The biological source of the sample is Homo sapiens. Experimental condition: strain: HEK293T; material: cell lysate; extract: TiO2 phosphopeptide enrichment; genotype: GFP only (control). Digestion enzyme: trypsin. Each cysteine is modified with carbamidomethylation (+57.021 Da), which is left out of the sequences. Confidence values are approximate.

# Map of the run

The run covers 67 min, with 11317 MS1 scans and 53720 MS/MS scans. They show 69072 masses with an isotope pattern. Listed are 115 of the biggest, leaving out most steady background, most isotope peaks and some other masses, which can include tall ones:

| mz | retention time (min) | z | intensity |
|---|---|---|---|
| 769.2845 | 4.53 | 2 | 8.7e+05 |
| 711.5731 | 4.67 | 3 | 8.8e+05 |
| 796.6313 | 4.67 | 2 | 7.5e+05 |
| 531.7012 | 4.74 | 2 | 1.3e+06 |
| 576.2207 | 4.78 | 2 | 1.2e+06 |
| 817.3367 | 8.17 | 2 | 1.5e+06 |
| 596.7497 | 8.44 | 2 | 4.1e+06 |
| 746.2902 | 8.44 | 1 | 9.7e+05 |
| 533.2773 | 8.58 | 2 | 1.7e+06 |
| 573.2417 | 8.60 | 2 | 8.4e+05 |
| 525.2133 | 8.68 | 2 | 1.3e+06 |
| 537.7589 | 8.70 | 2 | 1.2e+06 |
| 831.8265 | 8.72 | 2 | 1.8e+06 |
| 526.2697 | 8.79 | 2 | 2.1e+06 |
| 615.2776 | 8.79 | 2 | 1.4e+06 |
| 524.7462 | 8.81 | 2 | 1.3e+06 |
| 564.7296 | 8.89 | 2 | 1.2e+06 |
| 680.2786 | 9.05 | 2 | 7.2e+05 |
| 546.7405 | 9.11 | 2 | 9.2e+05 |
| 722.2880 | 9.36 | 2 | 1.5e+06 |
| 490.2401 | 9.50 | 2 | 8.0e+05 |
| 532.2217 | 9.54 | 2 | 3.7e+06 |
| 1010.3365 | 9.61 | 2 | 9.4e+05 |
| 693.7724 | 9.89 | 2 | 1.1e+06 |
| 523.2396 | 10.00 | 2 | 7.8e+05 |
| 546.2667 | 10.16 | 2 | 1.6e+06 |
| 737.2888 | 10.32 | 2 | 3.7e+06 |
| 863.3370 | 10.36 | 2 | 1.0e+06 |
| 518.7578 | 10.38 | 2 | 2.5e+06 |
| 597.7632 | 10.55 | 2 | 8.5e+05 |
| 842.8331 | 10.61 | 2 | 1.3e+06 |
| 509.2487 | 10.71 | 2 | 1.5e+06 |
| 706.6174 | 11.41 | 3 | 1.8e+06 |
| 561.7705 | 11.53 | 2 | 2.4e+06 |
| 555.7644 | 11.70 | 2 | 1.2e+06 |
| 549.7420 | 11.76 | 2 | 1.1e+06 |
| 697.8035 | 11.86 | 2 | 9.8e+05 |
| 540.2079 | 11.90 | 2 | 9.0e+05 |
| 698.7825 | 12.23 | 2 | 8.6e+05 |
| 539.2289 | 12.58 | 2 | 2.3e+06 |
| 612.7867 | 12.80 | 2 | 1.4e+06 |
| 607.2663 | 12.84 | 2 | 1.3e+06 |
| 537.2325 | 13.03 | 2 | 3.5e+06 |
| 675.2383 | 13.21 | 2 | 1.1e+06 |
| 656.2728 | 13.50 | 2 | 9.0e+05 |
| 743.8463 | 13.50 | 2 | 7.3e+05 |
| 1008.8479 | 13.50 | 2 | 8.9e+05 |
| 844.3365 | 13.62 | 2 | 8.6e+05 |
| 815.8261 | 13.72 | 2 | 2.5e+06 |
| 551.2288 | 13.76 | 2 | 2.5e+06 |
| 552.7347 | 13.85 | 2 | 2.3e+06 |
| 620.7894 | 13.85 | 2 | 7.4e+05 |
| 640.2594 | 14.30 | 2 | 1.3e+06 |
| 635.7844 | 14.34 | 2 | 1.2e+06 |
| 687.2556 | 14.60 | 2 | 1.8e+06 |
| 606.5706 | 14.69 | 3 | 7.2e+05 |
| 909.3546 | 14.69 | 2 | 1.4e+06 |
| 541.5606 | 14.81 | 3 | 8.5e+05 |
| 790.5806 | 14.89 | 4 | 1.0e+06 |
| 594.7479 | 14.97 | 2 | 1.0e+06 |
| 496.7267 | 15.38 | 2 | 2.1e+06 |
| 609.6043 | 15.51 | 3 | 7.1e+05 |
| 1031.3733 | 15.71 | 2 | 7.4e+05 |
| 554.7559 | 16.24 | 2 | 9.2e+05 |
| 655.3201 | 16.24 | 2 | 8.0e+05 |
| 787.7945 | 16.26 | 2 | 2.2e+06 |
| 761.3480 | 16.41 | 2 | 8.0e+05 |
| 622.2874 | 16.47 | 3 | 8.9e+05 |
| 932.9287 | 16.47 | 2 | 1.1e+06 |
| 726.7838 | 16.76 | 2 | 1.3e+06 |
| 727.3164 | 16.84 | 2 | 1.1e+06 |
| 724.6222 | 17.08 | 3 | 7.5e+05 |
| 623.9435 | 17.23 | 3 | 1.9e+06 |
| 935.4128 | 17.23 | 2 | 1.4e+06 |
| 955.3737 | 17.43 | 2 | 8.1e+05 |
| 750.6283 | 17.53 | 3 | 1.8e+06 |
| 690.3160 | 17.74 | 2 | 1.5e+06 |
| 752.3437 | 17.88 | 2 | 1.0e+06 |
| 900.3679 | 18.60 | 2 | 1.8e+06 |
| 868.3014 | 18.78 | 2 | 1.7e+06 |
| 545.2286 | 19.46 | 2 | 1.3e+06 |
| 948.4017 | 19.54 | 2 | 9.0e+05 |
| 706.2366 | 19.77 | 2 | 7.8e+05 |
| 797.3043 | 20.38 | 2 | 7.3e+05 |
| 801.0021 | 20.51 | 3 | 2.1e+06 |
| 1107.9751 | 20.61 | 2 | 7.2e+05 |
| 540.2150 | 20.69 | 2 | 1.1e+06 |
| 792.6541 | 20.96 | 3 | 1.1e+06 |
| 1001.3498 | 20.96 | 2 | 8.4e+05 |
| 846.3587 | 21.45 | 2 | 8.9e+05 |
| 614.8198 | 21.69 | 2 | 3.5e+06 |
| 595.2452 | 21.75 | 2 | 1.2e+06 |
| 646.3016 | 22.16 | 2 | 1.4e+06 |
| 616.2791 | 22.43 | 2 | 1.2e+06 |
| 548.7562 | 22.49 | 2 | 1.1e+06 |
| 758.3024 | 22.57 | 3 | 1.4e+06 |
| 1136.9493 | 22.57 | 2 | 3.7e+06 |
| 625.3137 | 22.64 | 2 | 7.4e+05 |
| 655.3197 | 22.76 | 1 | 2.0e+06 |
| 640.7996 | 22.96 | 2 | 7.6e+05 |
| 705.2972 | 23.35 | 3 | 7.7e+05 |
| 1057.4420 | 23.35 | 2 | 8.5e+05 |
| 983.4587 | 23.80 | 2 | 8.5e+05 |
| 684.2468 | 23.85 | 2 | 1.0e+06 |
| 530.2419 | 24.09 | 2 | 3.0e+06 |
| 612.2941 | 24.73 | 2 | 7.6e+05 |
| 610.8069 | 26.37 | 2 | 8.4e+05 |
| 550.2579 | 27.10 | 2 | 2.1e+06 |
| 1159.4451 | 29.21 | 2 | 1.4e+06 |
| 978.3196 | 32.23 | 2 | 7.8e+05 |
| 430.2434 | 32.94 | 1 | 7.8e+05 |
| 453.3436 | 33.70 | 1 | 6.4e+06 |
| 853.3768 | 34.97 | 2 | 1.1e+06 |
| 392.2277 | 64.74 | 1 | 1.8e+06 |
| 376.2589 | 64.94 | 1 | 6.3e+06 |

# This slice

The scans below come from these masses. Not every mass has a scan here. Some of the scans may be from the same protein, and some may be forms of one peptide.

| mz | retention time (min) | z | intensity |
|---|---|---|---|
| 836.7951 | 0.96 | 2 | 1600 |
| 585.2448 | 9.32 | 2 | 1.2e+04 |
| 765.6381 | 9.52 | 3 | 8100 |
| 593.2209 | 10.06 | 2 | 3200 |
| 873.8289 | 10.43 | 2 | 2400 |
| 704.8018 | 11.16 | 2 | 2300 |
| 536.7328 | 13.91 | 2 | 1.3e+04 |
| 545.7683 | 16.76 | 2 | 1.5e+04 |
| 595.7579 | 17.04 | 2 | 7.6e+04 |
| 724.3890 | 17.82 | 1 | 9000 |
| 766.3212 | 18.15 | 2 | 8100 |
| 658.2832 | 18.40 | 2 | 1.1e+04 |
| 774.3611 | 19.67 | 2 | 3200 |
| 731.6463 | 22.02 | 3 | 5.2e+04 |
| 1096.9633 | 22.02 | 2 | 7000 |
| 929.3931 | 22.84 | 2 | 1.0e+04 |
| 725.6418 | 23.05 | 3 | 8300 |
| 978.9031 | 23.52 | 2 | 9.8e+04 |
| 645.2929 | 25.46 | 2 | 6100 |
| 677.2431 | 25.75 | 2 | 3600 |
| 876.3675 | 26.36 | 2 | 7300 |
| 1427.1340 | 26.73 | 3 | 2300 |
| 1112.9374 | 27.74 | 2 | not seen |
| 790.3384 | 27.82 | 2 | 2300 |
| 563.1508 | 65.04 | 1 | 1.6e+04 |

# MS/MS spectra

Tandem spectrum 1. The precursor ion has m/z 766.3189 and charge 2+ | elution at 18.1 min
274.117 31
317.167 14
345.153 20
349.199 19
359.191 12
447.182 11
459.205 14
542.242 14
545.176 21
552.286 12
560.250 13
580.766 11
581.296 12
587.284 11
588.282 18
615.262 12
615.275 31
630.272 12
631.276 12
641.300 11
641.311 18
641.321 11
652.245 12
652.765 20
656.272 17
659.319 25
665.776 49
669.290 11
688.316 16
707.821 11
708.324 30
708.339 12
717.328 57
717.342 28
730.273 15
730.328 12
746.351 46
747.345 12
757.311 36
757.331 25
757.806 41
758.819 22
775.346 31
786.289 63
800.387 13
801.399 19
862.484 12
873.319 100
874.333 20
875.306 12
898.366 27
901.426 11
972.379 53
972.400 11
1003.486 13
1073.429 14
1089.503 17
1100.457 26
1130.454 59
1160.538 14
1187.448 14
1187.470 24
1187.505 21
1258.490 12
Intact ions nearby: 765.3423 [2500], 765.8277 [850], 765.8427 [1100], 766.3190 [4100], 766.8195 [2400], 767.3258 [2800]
Proposed sequence: MAAAGGTVSGPSS(+79.97)ACK
Reliability: 60%
Could also be: MAAAGGTVSGPS(+79.97)SACK 40%
Too few site-determining ions to place the modification firmly.
Source protein: E3 ubiquitin-protein ligase HECTD1 (HECTD1, Q9ULT8)
Ions assigned (best match):
274.117 b3
345.153 b4
459.205 b6
542.242 b7-H2O
545.176 y4
560.250 b7
580.766 y13-H3PO4(2+)
631.276 y6-H3PO4
641.311 b8-H2O
656.272 y14-H2O(2+)
659.319 b8
688.316 y7-H3PO4
717.328 parent-H3PO4(2+)
746.351 b9
757.311 parent-H2O(2+)
757.806 parent-NH3(2+)
775.346 y8-H3PO4
786.289 y7
873.319 y8
972.379 y9
1073.429 y10
1089.503 y12-H3PO4
1130.454 y11
1160.538 y13-H3PO4
1187.470 y12
1258.490 y13

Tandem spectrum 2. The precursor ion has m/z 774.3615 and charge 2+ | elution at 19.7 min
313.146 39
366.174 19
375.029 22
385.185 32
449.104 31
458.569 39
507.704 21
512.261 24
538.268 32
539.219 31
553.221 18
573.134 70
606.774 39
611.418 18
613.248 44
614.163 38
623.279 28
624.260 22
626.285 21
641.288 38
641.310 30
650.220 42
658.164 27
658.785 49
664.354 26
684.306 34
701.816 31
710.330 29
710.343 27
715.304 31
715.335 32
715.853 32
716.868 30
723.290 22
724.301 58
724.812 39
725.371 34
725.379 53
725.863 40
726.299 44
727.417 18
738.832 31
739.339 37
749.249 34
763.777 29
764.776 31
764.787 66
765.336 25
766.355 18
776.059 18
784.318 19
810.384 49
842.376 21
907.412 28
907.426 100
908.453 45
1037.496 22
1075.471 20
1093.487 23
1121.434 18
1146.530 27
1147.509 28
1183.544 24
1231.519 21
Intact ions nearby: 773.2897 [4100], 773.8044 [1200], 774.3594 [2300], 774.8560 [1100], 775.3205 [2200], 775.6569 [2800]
Proposed sequence: AGPSAQEPGSQT(+79.97)PLK
Reliability: 90%
Could also be: AGPSAQEPGS(+79.97)QTPLK 10%
Too few site-determining ions to place the modification firmly.
Source protein: C-Jun-amino-terminal kinase-interacting protein 4 (SPAG9, O60271)
Ions assigned (best match):
313.146 b4
366.174 b5-H2O
538.268 y4
623.279 b7-H2O
624.260 b7-NH3
641.288 b7
701.816 y13-NH3(2+)
710.330 y13(2+)
725.371 parent-H3PO4(2+)
738.832 y14(2+)
739.339 y14(2+) M+1
810.384 y7
907.426 y8
1093.487 b12-H3PO4
1146.530 y10-H2O
1147.509 y10-NH3

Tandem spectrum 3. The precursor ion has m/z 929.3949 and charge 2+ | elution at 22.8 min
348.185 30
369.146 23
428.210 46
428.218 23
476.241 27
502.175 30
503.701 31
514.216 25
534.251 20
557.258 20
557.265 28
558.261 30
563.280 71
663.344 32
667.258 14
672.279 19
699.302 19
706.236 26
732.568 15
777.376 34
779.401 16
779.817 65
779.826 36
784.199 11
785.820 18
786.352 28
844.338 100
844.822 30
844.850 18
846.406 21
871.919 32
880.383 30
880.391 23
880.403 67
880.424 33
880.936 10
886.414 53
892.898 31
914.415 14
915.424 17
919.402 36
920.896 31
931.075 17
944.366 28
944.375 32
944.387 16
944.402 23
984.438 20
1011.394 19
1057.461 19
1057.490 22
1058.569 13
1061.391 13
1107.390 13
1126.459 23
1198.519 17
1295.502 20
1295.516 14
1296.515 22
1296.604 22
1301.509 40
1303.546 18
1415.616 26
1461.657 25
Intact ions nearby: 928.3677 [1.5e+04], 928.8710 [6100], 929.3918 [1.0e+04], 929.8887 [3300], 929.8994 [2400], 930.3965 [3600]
Proposed sequence: AVEQEDELS(+79.97)DVSQGGSK
Reliability: 99%
Could also be: none found
Source protein: C-Jun-amino-terminal kinase-interacting protein 4 (SPAG9, O60271)
Ions assigned:
348.185 y4
428.210 b4
476.241 y5
502.175 int EQED
557.258 b5
563.280 y6
672.279 b6
777.376 y8
779.817 y14(2+)
844.338 y15(2+)
846.406 y9-H3PO4
880.403 parent-H3PO4(2+)
886.414 a8
914.415 b8
944.375 y9
1057.461 y10
1295.502 b11
1296.515 b11 M+1
1301.509 y12

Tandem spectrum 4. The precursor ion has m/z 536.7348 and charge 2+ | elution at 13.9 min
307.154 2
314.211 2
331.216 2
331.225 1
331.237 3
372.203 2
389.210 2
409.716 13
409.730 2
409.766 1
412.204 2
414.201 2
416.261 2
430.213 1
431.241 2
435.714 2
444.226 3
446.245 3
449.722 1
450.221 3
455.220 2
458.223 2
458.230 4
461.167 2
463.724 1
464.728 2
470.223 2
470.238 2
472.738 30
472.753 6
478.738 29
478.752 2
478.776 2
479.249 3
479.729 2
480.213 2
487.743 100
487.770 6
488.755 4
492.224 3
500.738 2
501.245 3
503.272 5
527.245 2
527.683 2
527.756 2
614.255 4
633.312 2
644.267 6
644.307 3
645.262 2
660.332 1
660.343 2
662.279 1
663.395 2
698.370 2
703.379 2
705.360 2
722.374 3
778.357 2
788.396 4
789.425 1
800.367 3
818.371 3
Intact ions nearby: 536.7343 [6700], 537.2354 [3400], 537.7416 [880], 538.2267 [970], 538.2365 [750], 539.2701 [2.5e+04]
Proposed sequence: SS(+79.97)PAFGDRR
Reliability: 95%
Could also be: none found
Source protein: Delta-aminolevulinic acid dehydratase (ALAD, P13716)
Ions assigned:
331.216 y2
409.716 y7(2+)
444.226 y8-H3PO4(2+)
446.245 y3
487.743 parent-H3PO4(2+)
503.272 y4
633.312 y5-NH3
644.267 b7-H3PO4
800.367 b8-H3PO4

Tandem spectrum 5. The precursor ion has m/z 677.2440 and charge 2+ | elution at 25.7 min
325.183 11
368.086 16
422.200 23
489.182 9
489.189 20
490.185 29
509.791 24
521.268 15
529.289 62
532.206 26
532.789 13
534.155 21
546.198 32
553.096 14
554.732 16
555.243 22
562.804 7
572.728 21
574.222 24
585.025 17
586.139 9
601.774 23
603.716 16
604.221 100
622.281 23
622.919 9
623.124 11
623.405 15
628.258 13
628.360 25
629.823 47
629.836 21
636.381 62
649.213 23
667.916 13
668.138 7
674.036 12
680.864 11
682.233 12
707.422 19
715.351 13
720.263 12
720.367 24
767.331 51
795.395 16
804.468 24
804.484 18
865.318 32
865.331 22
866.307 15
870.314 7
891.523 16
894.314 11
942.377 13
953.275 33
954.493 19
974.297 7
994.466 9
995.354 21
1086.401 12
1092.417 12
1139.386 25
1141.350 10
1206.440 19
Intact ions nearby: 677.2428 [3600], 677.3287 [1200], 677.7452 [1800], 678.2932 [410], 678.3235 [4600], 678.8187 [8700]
Proposed sequence: LTWHS(+79.97)CPEDE
Reliability: 90%
Could also be: LT(+79.97)WHSCPEDE 10%
Too few site-determining ions to place the modification firmly.
Source protein: Chromobox protein homolog 3 (CBX3, Q13185)
Ions assigned (best match):
489.182 y4
546.198 b8(2+)
554.732 b9-H3PO4(2+)
603.716 b9(2+)
628.258 parent-H3PO4(2+)
649.213 y5
767.331 b6-H3PO4
865.318 b6
953.275 y7
1206.440 b9

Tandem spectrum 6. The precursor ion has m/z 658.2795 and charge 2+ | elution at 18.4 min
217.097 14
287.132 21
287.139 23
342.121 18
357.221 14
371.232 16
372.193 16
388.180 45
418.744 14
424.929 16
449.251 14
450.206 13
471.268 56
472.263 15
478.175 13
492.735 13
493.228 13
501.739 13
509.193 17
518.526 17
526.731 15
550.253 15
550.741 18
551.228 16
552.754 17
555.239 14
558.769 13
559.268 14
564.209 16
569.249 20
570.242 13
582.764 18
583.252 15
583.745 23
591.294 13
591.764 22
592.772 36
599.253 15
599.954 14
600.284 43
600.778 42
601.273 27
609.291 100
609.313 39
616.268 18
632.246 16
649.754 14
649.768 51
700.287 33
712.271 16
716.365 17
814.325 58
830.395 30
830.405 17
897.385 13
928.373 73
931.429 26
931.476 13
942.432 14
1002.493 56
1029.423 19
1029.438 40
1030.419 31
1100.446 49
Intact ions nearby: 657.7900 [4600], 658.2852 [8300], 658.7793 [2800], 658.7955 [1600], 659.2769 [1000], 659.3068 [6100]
Proposed sequence: TNATNNMNLS(+79.97)R
Reliability: 99%
Could also be: none found
Source protein: E3 ubiquitin-protein ligase HECTD1 (HECTD1, Q9ULT8)
Ions assigned:
287.132 b3
342.121 y2
357.221 y3-H3PO4
388.180 b4
471.268 y4-H3PO4
501.739 y9-H3PO4(2+)
550.741 y9(2+)
551.228 y4-H2O
558.769 y10-H3PO4(2+)
559.268 y10-H3PO4(2+) M+1
569.249 y4
599.253 b6-NH3
609.291 parent-H3PO4(2+)
616.268 b6
649.768 parent-NH3(2+)
700.287 y5
814.325 y6
830.395 y7-H3PO4
928.373 y7
931.429 y8-H3PO4
1002.493 y9-H3PO4
1029.423 y8
1100.446 y9

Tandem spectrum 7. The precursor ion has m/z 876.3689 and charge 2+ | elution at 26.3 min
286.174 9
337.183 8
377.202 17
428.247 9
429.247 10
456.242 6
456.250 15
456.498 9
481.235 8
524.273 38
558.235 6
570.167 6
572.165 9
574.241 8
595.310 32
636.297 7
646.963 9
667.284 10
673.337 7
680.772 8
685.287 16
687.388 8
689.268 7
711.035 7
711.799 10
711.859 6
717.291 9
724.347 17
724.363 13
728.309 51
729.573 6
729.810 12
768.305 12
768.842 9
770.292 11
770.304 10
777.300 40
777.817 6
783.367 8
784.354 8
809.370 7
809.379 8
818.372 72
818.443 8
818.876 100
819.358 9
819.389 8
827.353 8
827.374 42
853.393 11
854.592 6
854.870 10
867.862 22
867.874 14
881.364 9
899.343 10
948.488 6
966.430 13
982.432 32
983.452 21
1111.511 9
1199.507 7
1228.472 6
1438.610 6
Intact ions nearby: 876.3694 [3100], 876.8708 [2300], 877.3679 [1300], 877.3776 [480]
Proposed sequence: VVSS(+79.97)TSEEEEAFTEK
Reliability: 45%
Could also be: VVSSTS(+79.97)EEEEAFTEK 30%; VVSST(+79.97)SEEEEAFTEK 20%
Too few site-determining ions to place the modification firmly.
Source protein: Oxidation resistance protein 1 (OXR1, Q8N573)
Ions assigned (best match):
286.174 b3
377.202 y3
456.242 b5-H3PO4
524.273 y4
595.310 y5
724.347 y6
728.309 y13-H3PO4(2+)
768.305 y13-H2O(2+)
770.292 b7
777.300 y13(2+)
827.374 parent-H3PO4(2+)
853.393 y7
867.862 parent-NH3(2+)
899.343 b8
982.432 y8
1228.472 b11

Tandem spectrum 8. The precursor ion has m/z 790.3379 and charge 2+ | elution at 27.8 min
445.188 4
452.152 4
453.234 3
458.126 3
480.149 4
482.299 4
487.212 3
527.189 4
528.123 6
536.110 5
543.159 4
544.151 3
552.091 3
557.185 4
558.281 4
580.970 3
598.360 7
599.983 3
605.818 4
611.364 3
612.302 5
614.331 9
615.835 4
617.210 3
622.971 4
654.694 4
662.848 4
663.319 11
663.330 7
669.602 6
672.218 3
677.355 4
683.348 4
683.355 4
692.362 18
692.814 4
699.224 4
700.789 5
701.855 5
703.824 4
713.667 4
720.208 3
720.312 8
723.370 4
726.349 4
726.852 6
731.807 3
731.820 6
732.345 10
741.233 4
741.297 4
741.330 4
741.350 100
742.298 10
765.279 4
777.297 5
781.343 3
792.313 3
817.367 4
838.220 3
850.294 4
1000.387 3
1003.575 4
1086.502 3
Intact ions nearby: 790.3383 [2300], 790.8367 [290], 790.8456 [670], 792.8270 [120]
Proposed sequence: SS(+79.97)PQHS(+79.97)LSNPLPR
Reliability: 35%
Could also be: SS(+79.97)PQHSLS(+79.97)NPLPR 20%; S(+79.97)SPQHS(+79.97)LSNPLPR 20%; S(+79.97)SPQHSLS(+79.97)NPLPR 15%
Too few site-determining ions to place the modification firmly.
Source protein: Serine/threonine-protein kinase tousled-like 2 (TLK2, Q86UE8)
Ions assigned (best match):
452.152 a4
480.149 b4
482.299 y4
614.331 y11-H3PO4(2+)
617.210 b5
663.319 y11(2+)
741.350 parent-H3PO4(2+)
781.343 parent-H2O(2+)
1000.387 b9-H3PO4

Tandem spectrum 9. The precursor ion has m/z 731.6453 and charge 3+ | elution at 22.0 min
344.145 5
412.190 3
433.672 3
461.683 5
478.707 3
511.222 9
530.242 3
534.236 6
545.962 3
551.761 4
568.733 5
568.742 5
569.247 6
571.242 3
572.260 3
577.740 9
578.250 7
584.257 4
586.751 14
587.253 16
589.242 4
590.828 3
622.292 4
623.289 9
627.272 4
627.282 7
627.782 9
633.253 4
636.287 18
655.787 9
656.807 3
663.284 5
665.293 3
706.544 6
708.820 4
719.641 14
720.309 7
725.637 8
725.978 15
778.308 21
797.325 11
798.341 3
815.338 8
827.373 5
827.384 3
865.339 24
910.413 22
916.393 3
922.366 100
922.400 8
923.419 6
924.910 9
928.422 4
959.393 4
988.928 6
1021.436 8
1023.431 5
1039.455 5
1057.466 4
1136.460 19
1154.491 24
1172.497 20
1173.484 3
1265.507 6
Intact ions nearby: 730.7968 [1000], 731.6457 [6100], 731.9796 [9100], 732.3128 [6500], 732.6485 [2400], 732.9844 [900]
Proposed sequence: ESEDKPEIEDVGSDEEEEK
Reliability: 99%
Could also be: none found
Source protein: Heat shock protein HSP 90-alpha (HSP90AA1, P07900)
Ions assigned:
344.145 int EDV
461.683 y8(2+)
511.222 y9(2+)
534.236 y4
568.733 y10(2+)
571.242 b5-H2O
577.740 b10-H2O(2+)
584.257 int PEIED
586.751 b10(2+)
587.253 b10(2+) M+1
589.242 b5
627.282 b11-H2O(2+)
627.782 b11-NH3(2+)
633.253 y11(2+)
636.287 b11(2+)
655.787 b12-H2O(2+)
663.284 y5
725.637 parent-H2O(3+)
725.978 parent-NH3(3+)
778.308 y6
797.325 b7-H2O
815.338 b7
865.339 y7
910.413 b8-H2O
922.366 y8
928.422 b8
959.393 b17(2+)
988.928 y17(2+)
1021.436 y9
1023.431 y18-H2O(2+)
1039.455 b9-H2O
1057.466 b9
1136.460 y10
1154.491 b10-H2O
1172.497 b10
1265.507 y11

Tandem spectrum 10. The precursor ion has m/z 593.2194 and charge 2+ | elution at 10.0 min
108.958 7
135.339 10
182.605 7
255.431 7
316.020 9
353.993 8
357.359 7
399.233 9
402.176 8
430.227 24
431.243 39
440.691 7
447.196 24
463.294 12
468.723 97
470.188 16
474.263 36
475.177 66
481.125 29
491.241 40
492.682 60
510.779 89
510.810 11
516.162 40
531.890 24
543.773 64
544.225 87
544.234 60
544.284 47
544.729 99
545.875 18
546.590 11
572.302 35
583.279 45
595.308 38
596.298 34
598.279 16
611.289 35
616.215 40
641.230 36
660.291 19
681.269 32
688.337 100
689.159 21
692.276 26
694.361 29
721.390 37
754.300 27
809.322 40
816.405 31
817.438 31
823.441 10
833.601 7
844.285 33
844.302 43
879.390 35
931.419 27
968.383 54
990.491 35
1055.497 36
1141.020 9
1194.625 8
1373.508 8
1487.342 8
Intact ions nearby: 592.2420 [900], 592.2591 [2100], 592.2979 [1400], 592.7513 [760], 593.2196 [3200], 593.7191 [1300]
Proposed sequence: S(+79.97)SDEDAAGEPK
Reliability: 50%
Could also be: SS(+79.97)DEDAAGEPK 10%
Too few site-determining ions to place the modification firmly.
Source protein: DNA-directed RNA polymerase III subunit RPC3 (POLR3C, Q9BUI4), if the peptide is right
Ions assigned (best match):
430.227 y4
516.162 b5-H3PO4
544.234 parent-H3PO4(2+)
572.302 y6
844.302 b9-H3PO4
931.419 y9

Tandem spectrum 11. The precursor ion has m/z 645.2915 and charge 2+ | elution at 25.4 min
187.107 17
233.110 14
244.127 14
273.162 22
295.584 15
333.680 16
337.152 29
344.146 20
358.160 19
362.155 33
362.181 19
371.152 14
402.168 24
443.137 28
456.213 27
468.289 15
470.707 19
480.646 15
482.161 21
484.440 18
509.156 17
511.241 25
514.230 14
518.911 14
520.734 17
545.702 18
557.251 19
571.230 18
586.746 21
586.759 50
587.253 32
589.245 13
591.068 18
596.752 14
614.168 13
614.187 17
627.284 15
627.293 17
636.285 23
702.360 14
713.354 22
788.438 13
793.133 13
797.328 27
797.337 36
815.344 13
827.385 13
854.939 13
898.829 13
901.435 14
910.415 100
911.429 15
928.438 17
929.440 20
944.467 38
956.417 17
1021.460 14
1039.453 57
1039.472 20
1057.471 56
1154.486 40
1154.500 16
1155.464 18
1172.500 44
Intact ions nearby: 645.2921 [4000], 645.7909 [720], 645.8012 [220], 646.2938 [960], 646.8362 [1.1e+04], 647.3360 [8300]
Against scan 9, the neutral mass is about 903.35 Da lighter. The peaks in common include that scan's b5, b7, b8, b9, b10 and b10(2+). Moved by the same mass: scan 9's y10 to 233.110 (y2 here), y11 to 362.155 (y3 here).
Proposed sequence: ESEDKPEIEDV
Reliability: 99%
Could also be: none found
Source protein: Heat shock protein HSP 90-alpha (HSP90AA1, P07900)
Ions assigned:
233.110 y2
344.146 y3-H2O
358.160 int IED
362.155 y3
443.137 b4-H2O
520.734 b9-NH3(2+)
571.230 b5-H2O
586.746 b10(2+)
589.245 b5
636.285 parent-H2O(2+)
797.328 b7-H2O
815.344 b7
910.415 b8-H2O
928.438 b8
929.440 b8 M+1
944.467 y8
1039.453 b9-H2O
1057.471 b9
1154.486 b10-H2O
1155.464 b10-NH3
1172.500 b10

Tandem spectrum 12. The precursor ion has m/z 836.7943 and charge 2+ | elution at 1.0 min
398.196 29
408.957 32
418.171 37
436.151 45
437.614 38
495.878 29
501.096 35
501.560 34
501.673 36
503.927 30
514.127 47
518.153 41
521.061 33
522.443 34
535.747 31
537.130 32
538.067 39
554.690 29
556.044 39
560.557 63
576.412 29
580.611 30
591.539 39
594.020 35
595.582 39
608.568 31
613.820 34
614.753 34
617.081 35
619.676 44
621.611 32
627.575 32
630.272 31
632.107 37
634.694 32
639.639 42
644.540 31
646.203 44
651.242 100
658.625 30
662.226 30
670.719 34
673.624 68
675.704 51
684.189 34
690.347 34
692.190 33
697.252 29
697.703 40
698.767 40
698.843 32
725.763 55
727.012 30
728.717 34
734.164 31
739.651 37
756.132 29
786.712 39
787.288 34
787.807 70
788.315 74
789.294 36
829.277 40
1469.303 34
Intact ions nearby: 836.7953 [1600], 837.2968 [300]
Proposed sequence: unknown

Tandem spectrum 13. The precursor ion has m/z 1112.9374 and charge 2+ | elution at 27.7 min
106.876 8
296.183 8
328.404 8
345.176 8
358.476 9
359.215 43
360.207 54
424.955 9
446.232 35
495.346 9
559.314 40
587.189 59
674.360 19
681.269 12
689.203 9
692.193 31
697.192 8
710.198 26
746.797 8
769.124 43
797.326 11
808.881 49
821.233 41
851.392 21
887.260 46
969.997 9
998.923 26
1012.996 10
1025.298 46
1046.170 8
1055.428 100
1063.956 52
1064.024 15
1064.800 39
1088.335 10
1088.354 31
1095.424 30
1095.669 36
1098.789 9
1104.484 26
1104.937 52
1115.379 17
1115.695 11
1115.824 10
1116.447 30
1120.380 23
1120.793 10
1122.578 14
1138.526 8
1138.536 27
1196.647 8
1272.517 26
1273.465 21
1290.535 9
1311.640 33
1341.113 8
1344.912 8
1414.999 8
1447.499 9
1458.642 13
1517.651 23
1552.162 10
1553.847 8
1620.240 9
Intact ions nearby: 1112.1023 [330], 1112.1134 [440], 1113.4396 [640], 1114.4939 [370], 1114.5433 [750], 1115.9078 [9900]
Proposed sequence: QDDS(+79.97)PSGASYGQDYDLSPSR
Reliability: 80%
Could also be: QDDSPS(+79.97)GASYGQDYDLSPSR 10%
Too few site-determining ions to place the modification firmly.
Source protein: Cyclin-dependent kinase 12 (CDK12, Q9NYV4)
Ions assigned (best match):
446.232 y4
559.314 y5
692.193 b6-H2O
710.198 b6
821.233 b8-NH3
1063.956 parent-H3PO4(2+)
1088.354 b10
1458.642 y13

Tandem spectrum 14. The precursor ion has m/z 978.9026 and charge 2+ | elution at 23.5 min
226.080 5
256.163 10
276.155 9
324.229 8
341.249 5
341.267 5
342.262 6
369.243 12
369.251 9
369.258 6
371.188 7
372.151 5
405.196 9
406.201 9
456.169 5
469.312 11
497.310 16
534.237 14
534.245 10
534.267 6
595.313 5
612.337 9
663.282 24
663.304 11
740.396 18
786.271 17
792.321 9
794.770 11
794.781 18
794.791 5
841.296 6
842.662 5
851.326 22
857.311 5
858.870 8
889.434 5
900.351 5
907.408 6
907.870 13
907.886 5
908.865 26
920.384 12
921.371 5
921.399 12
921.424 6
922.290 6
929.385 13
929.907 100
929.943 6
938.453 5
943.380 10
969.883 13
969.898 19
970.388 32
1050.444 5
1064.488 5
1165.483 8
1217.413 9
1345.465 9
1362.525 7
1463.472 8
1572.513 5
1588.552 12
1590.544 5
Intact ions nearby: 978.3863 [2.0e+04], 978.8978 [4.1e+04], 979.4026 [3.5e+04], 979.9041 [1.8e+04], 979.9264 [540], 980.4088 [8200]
Proposed sequence: no reliable match

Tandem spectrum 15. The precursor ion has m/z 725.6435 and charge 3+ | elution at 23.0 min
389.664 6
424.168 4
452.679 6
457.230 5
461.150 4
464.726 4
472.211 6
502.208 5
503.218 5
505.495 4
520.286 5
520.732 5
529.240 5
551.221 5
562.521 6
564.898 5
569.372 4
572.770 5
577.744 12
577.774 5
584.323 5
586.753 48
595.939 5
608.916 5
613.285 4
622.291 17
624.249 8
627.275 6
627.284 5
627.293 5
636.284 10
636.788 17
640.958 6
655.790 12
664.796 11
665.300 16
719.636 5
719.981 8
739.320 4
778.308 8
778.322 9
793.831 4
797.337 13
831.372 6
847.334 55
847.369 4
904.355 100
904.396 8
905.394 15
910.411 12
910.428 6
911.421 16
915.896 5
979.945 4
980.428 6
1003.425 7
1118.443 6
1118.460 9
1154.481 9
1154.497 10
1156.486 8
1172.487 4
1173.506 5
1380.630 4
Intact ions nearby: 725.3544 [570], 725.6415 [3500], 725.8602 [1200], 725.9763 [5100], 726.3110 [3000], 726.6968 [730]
Proposed sequence: ESEDKPEIEDVGS(-18.01)DEEEEK
Reliability: 40%
Could also be: none found
Source protein: Heat shock protein HSP 90-alpha (HSP90AA1, P07900), if the peptide is right
Ions assigned:
389.664 y6(2+)
424.168 y7(2+)
452.679 y8(2+)
457.230 int IEDV
461.150 b4
464.726 b8(2+)
502.208 y9(2+)
520.732 b9-NH3(2+)
529.240 b9(2+)
551.221 y10-NH3(2+)
577.744 b10-H2O(2+)
586.753 b10(2+)
624.249 y11(2+)
627.284 b11-H2O(2+)
636.284 b11(2+)
655.790 b12-H2O(2+)
664.796 b12(2+)
665.300 b12(2+) M+1
719.636 parent-H2O(3+)
778.308 y6
793.831 y14(2+)
797.337 b7-H2O
847.334 y7
904.355 y8
910.411 b8-H2O
1003.425 y9
1118.443 y10
1154.481 b10-H2O
1172.487 b10

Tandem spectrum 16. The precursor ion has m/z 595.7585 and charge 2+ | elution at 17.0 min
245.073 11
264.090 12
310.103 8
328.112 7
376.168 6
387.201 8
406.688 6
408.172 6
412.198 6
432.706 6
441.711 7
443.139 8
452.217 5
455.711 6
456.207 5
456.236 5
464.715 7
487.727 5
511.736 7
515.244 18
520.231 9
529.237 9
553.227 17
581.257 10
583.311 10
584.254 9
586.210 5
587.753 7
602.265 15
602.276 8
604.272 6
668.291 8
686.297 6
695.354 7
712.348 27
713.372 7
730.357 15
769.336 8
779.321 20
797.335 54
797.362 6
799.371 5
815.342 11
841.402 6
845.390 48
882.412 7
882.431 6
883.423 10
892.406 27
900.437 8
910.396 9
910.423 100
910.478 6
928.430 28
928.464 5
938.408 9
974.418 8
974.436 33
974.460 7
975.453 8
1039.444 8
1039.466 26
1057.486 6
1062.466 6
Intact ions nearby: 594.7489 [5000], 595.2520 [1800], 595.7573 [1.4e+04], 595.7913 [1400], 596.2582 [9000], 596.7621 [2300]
Relative to scan 11, the neutral mass is about 99.07 Da lighter. Recurring here: that scan's b7, b8 and b9. Shifted by that mass: that scan's y8 to 845.390 (y7 here).
Proposed sequence: ESEDKPEIED
Reliability: 99%
Could also be: none found
Source protein: Heat shock protein HSP 90-alpha (HSP90AA1, P07900)
Ions assigned:
245.073 y2-H2O
328.112 b3-H2O
376.168 y3
408.172 b7(2+)
443.139 b4-H2O
455.711 b8-H2O(2+)
456.207 b8-NH3(2+)
464.715 b8(2+)
487.727 y8(2+)
520.231 b9-H2O(2+)
529.237 b9(2+)
584.254 y5-H2O
602.265 y5
668.291 b6-H2O
686.297 b6
712.348 y6-H2O
730.357 y6
797.335 b7-H2O
815.342 b7
845.390 y7
910.423 b8-H2O
928.430 b8
974.436 y8
1039.466 b9-H2O
1057.486 b9

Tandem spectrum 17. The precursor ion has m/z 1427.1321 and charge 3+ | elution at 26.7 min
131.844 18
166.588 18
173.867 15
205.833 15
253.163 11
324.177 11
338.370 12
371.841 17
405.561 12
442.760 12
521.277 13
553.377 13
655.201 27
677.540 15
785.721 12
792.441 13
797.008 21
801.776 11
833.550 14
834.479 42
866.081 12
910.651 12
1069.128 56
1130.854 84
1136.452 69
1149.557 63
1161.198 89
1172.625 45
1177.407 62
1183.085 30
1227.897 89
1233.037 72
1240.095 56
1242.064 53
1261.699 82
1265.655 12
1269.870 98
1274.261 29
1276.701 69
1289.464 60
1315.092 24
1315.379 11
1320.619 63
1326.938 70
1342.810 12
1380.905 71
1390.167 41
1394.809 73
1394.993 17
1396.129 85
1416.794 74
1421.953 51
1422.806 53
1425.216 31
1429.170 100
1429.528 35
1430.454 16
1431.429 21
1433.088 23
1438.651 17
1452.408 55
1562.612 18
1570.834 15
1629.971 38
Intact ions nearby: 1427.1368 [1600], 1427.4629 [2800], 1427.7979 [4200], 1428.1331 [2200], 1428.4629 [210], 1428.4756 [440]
Proposed sequence: unassigned

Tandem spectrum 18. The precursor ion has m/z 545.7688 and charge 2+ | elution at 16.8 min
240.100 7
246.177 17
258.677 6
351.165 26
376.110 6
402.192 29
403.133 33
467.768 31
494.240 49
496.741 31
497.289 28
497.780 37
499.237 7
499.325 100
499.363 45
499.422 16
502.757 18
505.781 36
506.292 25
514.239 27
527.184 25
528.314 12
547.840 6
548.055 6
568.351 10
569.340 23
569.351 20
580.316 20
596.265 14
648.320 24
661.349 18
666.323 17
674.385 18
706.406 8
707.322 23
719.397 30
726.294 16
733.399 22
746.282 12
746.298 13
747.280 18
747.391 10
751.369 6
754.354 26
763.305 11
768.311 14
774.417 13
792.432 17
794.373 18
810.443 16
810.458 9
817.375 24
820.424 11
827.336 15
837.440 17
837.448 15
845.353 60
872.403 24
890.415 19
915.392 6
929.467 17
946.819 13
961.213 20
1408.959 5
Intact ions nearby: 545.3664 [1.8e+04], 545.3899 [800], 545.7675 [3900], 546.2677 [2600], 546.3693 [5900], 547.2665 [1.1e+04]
Proposed sequence: SLSHS(+79.97)PGVVK
Reliability: 99%
Could also be: none found
Source protein: Protein phosphatase Slingshot homolog 2 (SSH2, Q76I76)
Ions assigned:
246.177 y2
402.192 y7(2+)
494.240 b5-H3PO4
499.325 y5
568.351 y6-H3PO4
648.320 b7-H3PO4
666.323 y6
746.282 b7
747.391 b8-H3PO4
792.432 y8-H3PO4
827.336 b8-H2O
845.353 b8
872.403 y8-H2O
890.415 y8

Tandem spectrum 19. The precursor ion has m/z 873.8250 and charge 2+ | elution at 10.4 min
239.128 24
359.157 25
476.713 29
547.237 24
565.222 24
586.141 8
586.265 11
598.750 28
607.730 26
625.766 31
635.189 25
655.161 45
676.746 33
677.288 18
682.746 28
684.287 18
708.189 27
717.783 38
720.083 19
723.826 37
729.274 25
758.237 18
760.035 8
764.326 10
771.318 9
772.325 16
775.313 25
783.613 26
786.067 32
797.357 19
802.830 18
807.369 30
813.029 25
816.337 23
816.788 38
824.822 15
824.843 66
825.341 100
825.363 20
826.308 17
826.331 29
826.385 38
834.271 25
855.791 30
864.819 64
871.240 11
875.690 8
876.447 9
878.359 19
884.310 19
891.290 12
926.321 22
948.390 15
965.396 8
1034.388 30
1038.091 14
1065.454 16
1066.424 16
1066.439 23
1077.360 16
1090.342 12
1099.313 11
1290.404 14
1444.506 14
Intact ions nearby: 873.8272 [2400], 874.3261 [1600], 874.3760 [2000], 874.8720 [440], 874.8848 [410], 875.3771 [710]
Proposed sequence: VDDS(+79.97)PSTSGGSSDGDQR
Reliability: 95%
Could also be: none found
Source protein: Ubiquitin-conjugating enzyme E2 E2 (UBE2E2, Q96LR5)
Ions assigned:
625.766 y13(2+)
677.288 y6
684.287 b7-H3PO4
717.783 y15-H3PO4(2+)
764.326 y7
771.318 b8-H3PO4
775.313 y16-H3PO4(2+)
824.843 parent-H3PO4(2+)
825.341 parent-H3PO4(2+) M+1
864.819 parent-H2O(2+)
878.359 y9
926.321 b9
965.396 y10
1066.439 y11

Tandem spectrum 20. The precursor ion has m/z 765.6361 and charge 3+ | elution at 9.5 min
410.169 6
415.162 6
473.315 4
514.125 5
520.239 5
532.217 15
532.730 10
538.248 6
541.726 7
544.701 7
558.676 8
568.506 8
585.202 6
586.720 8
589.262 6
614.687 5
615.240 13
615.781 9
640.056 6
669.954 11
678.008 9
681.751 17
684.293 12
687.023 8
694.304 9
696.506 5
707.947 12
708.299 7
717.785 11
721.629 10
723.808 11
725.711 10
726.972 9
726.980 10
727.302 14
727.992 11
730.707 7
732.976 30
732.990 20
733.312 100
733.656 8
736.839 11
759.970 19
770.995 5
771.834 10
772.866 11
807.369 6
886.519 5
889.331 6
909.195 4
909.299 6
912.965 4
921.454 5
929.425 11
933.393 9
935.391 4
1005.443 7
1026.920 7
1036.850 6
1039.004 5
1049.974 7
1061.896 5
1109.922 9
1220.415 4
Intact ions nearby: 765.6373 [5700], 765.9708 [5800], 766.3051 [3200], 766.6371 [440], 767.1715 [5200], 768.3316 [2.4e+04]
Proposed sequence: S(+79.97)SS(+79.97)KDSRPSQAAGDNQGDEAK
Reliability: 15%
Could also be: S(+79.97)S(+79.97)SKDSRPSQAAGDNQGDEAK 15%; S(+79.97)SSKDS(+79.97)RPSQAAGDNQGDEAK 10%; SS(+79.97)S(+79.97)KDSRPSQAAGDNQGDEAK 5%
Too few site-determining ions to place the modification firmly.
Source protein: Thyroid hormone receptor-associated protein 3 (THRAP3, Q9Y2W1), if the peptide is right
Ions assigned (best match):
681.751 b12(2+)
694.304 y14(2+)
732.976 parent-H3PO4(3+)
759.970 parent-NH3(3+)
807.369 y16-NH3(2+)
933.393 y9
1220.415 b10

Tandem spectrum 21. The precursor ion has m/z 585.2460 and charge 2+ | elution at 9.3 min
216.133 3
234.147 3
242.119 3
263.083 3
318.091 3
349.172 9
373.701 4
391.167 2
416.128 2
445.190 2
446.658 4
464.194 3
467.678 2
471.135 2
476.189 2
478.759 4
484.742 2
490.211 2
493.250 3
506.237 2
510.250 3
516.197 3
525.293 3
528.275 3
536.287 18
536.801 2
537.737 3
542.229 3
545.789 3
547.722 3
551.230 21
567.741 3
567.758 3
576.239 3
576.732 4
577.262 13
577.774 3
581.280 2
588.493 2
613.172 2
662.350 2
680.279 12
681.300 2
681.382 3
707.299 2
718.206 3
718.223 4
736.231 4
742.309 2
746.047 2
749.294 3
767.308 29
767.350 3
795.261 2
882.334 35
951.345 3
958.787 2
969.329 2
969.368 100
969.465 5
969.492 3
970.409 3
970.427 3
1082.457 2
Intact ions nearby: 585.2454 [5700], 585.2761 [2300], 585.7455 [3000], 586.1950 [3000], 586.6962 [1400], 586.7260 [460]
Proposed sequence: SLSDSESDDSK
Reliability: 99%
Could also be: none found
Source protein: Chromobox protein homolog 3 (CBX3, Q13185)
Ions assigned:
216.133 y2-H2O
234.147 y2
349.172 y3
464.194 y4
476.189 y9-H2O(2+)
490.211 b5
551.230 y5
576.239 parent-H2O(2+)
576.732 parent-NH3(2+)
680.279 y6
749.294 y7-H2O
767.308 y7
882.334 y8
951.345 y9-H2O
969.368 y9
1082.457 y10

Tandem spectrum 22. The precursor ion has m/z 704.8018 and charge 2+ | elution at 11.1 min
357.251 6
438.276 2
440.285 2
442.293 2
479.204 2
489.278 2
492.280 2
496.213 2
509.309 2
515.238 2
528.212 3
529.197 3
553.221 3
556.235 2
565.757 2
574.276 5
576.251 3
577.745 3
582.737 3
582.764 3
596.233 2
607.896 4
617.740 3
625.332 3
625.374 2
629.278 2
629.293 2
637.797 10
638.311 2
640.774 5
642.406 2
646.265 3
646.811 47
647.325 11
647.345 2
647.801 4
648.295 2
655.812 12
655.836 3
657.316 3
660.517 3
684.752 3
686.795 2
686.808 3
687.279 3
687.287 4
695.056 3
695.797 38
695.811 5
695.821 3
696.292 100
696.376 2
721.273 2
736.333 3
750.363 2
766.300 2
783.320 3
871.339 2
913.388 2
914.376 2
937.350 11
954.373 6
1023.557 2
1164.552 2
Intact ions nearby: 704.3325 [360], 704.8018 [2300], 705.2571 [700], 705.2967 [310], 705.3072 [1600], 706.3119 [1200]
Proposed sequence: QETHCQST(+79.97)PLK
Reliability: 98%
Could also be: none found
Source protein: Anillin (ANLN, Q9NQW6)
Ions assigned:
357.251 y3
440.285 y4-H3PO4
496.213 b4
576.251 y9(2+)
582.764 b10-H3PO4(2+)
640.774 y10(2+)
655.812 parent-H3PO4(2+)
695.797 parent-H2O(2+)
696.292 parent-NH3(2+)
736.333 y6-NH3
766.300 b6-H2O
871.339 b7
913.388 y7
954.373 b8-H3PO4

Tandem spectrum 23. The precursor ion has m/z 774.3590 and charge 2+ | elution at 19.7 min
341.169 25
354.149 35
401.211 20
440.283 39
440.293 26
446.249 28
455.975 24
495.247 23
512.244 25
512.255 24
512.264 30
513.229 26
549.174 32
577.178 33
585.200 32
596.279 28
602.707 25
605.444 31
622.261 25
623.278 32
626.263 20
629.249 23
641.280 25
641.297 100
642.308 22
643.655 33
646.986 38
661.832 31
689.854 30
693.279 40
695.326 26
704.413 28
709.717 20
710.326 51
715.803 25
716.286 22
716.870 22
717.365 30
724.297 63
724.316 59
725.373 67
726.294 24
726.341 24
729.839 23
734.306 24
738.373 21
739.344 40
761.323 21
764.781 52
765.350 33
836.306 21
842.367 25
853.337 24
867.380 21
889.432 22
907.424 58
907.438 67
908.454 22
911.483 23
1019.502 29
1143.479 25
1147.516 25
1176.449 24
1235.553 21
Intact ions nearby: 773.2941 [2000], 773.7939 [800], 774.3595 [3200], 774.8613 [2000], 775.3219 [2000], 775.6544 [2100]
Proposed sequence: AGPSAQEPGSQT(+79.97)PLK
Reliability: 80%
Could also be: AGPSAQEPGS(+79.97)QTPLK 5%
Too few site-determining ions to place the modification firmly.
Source protein: C-Jun-amino-terminal kinase-interacting protein 4 (SPAG9, O60271)
Ions assigned (best match):
440.283 y4-H3PO4
512.244 b6
513.229 int PSAQE
623.278 b7-H2O
689.854 y14-H3PO4(2+)
710.326 y13(2+)
725.373 parent-H3PO4(2+)
765.350 parent-H2O(2+)
907.424 y8
1235.553 y11

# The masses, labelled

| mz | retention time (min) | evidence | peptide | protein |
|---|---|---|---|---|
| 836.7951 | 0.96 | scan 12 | unlabelled | - |
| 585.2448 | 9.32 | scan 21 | SLSDSESDDSK | CBX3 |
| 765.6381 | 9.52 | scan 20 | S(+79.97)SS(+79.97)KDSRPSQAAGDNQGDEAK (only a guess) | THRAP3, if the peptide is right |
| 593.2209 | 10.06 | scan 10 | S(+79.97)SDEDAAGEPK (uncertain) | POLR3C, if the peptide is right |
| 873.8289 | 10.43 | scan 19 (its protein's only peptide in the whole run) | VDDS(+79.97)PSTSGGSSDGDQR | UBE2E2 (rests on one peptide) |
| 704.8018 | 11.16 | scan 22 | QETHCQST(+79.97)PLK | ANLN |
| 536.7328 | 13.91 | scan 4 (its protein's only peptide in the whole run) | SS(+79.97)PAFGDRR | ALAD (rests on one peptide) |
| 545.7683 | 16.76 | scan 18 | SLSHS(+79.97)PGVVK | SSH2 |
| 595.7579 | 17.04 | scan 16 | ESEDKPEIED | HSP90AA1 |
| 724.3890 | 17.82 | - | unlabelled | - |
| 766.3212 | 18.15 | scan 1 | MAAAGGTVSGPSS(+79.97)ACK (site uncertain) | HECTD1 |
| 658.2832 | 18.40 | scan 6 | TNATNNMNLS(+79.97)R | HECTD1 |
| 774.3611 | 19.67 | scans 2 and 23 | AGPSAQEPGSQT(+79.97)PLK (site uncertain) | SPAG9 |
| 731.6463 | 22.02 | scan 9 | ESEDKPEIEDVGSDEEEEK | HSP90AA1 |
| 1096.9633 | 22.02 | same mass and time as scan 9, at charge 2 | ESEDKPEIEDVGSDEEEEK | HSP90AA1 |
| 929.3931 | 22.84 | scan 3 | AVEQEDELS(+79.97)DVSQGGSK | SPAG9 |
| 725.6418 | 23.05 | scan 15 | ESEDKPEIEDVGS(-18.01)DEEEEK (only a guess) | HSP90AA1, if the peptide is right |
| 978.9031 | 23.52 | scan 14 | unlabelled | - |
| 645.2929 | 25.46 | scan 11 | ESEDKPEIEDV | HSP90AA1 |
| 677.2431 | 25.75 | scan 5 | LTWHS(+79.97)CPEDE (site uncertain) | CBX3 |
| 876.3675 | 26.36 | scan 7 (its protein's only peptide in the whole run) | VVSS(+79.97)TSEEEEAFTEK (site uncertain) | OXR1 (rests on one peptide) |
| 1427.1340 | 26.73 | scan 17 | unlabelled | - |
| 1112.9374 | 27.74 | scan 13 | QDDS(+79.97)PSGASYGQDYDLSPSR (site uncertain) | CDK12 |
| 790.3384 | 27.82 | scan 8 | SS(+79.97)PQHS(+79.97)LSNPLPR (site uncertain) | TLK2 |
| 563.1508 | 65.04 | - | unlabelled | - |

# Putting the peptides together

- Scans 1 and 6: 2 peptides of E3 ubiquitin-protein ligase HECTD1 (HECTD1, Q9ULT8). These scans cover residues 240-255 and 1558-1568 of its 2610 residues.
- Scans 2, 3 and 23: 2 peptides of C-Jun-amino-terminal kinase-interacting protein 4 (SPAG9, O60271). These scans cover residues 257-273 and 1253-1267 of its 1321 residues.
- Scans 5 and 21: 2 peptides of Chromobox protein homolog 3 (CBX3, Q13185). These scans cover residues 93-103 and 172-181 of its 183 residues.
- Scans 9, 11 and 16: 3 peptides of Heat shock protein HSP 90-alpha (HSP90AA1, P07900). These scans cover residues 251-269 of its 732 residues. Scan 15 may belong here too.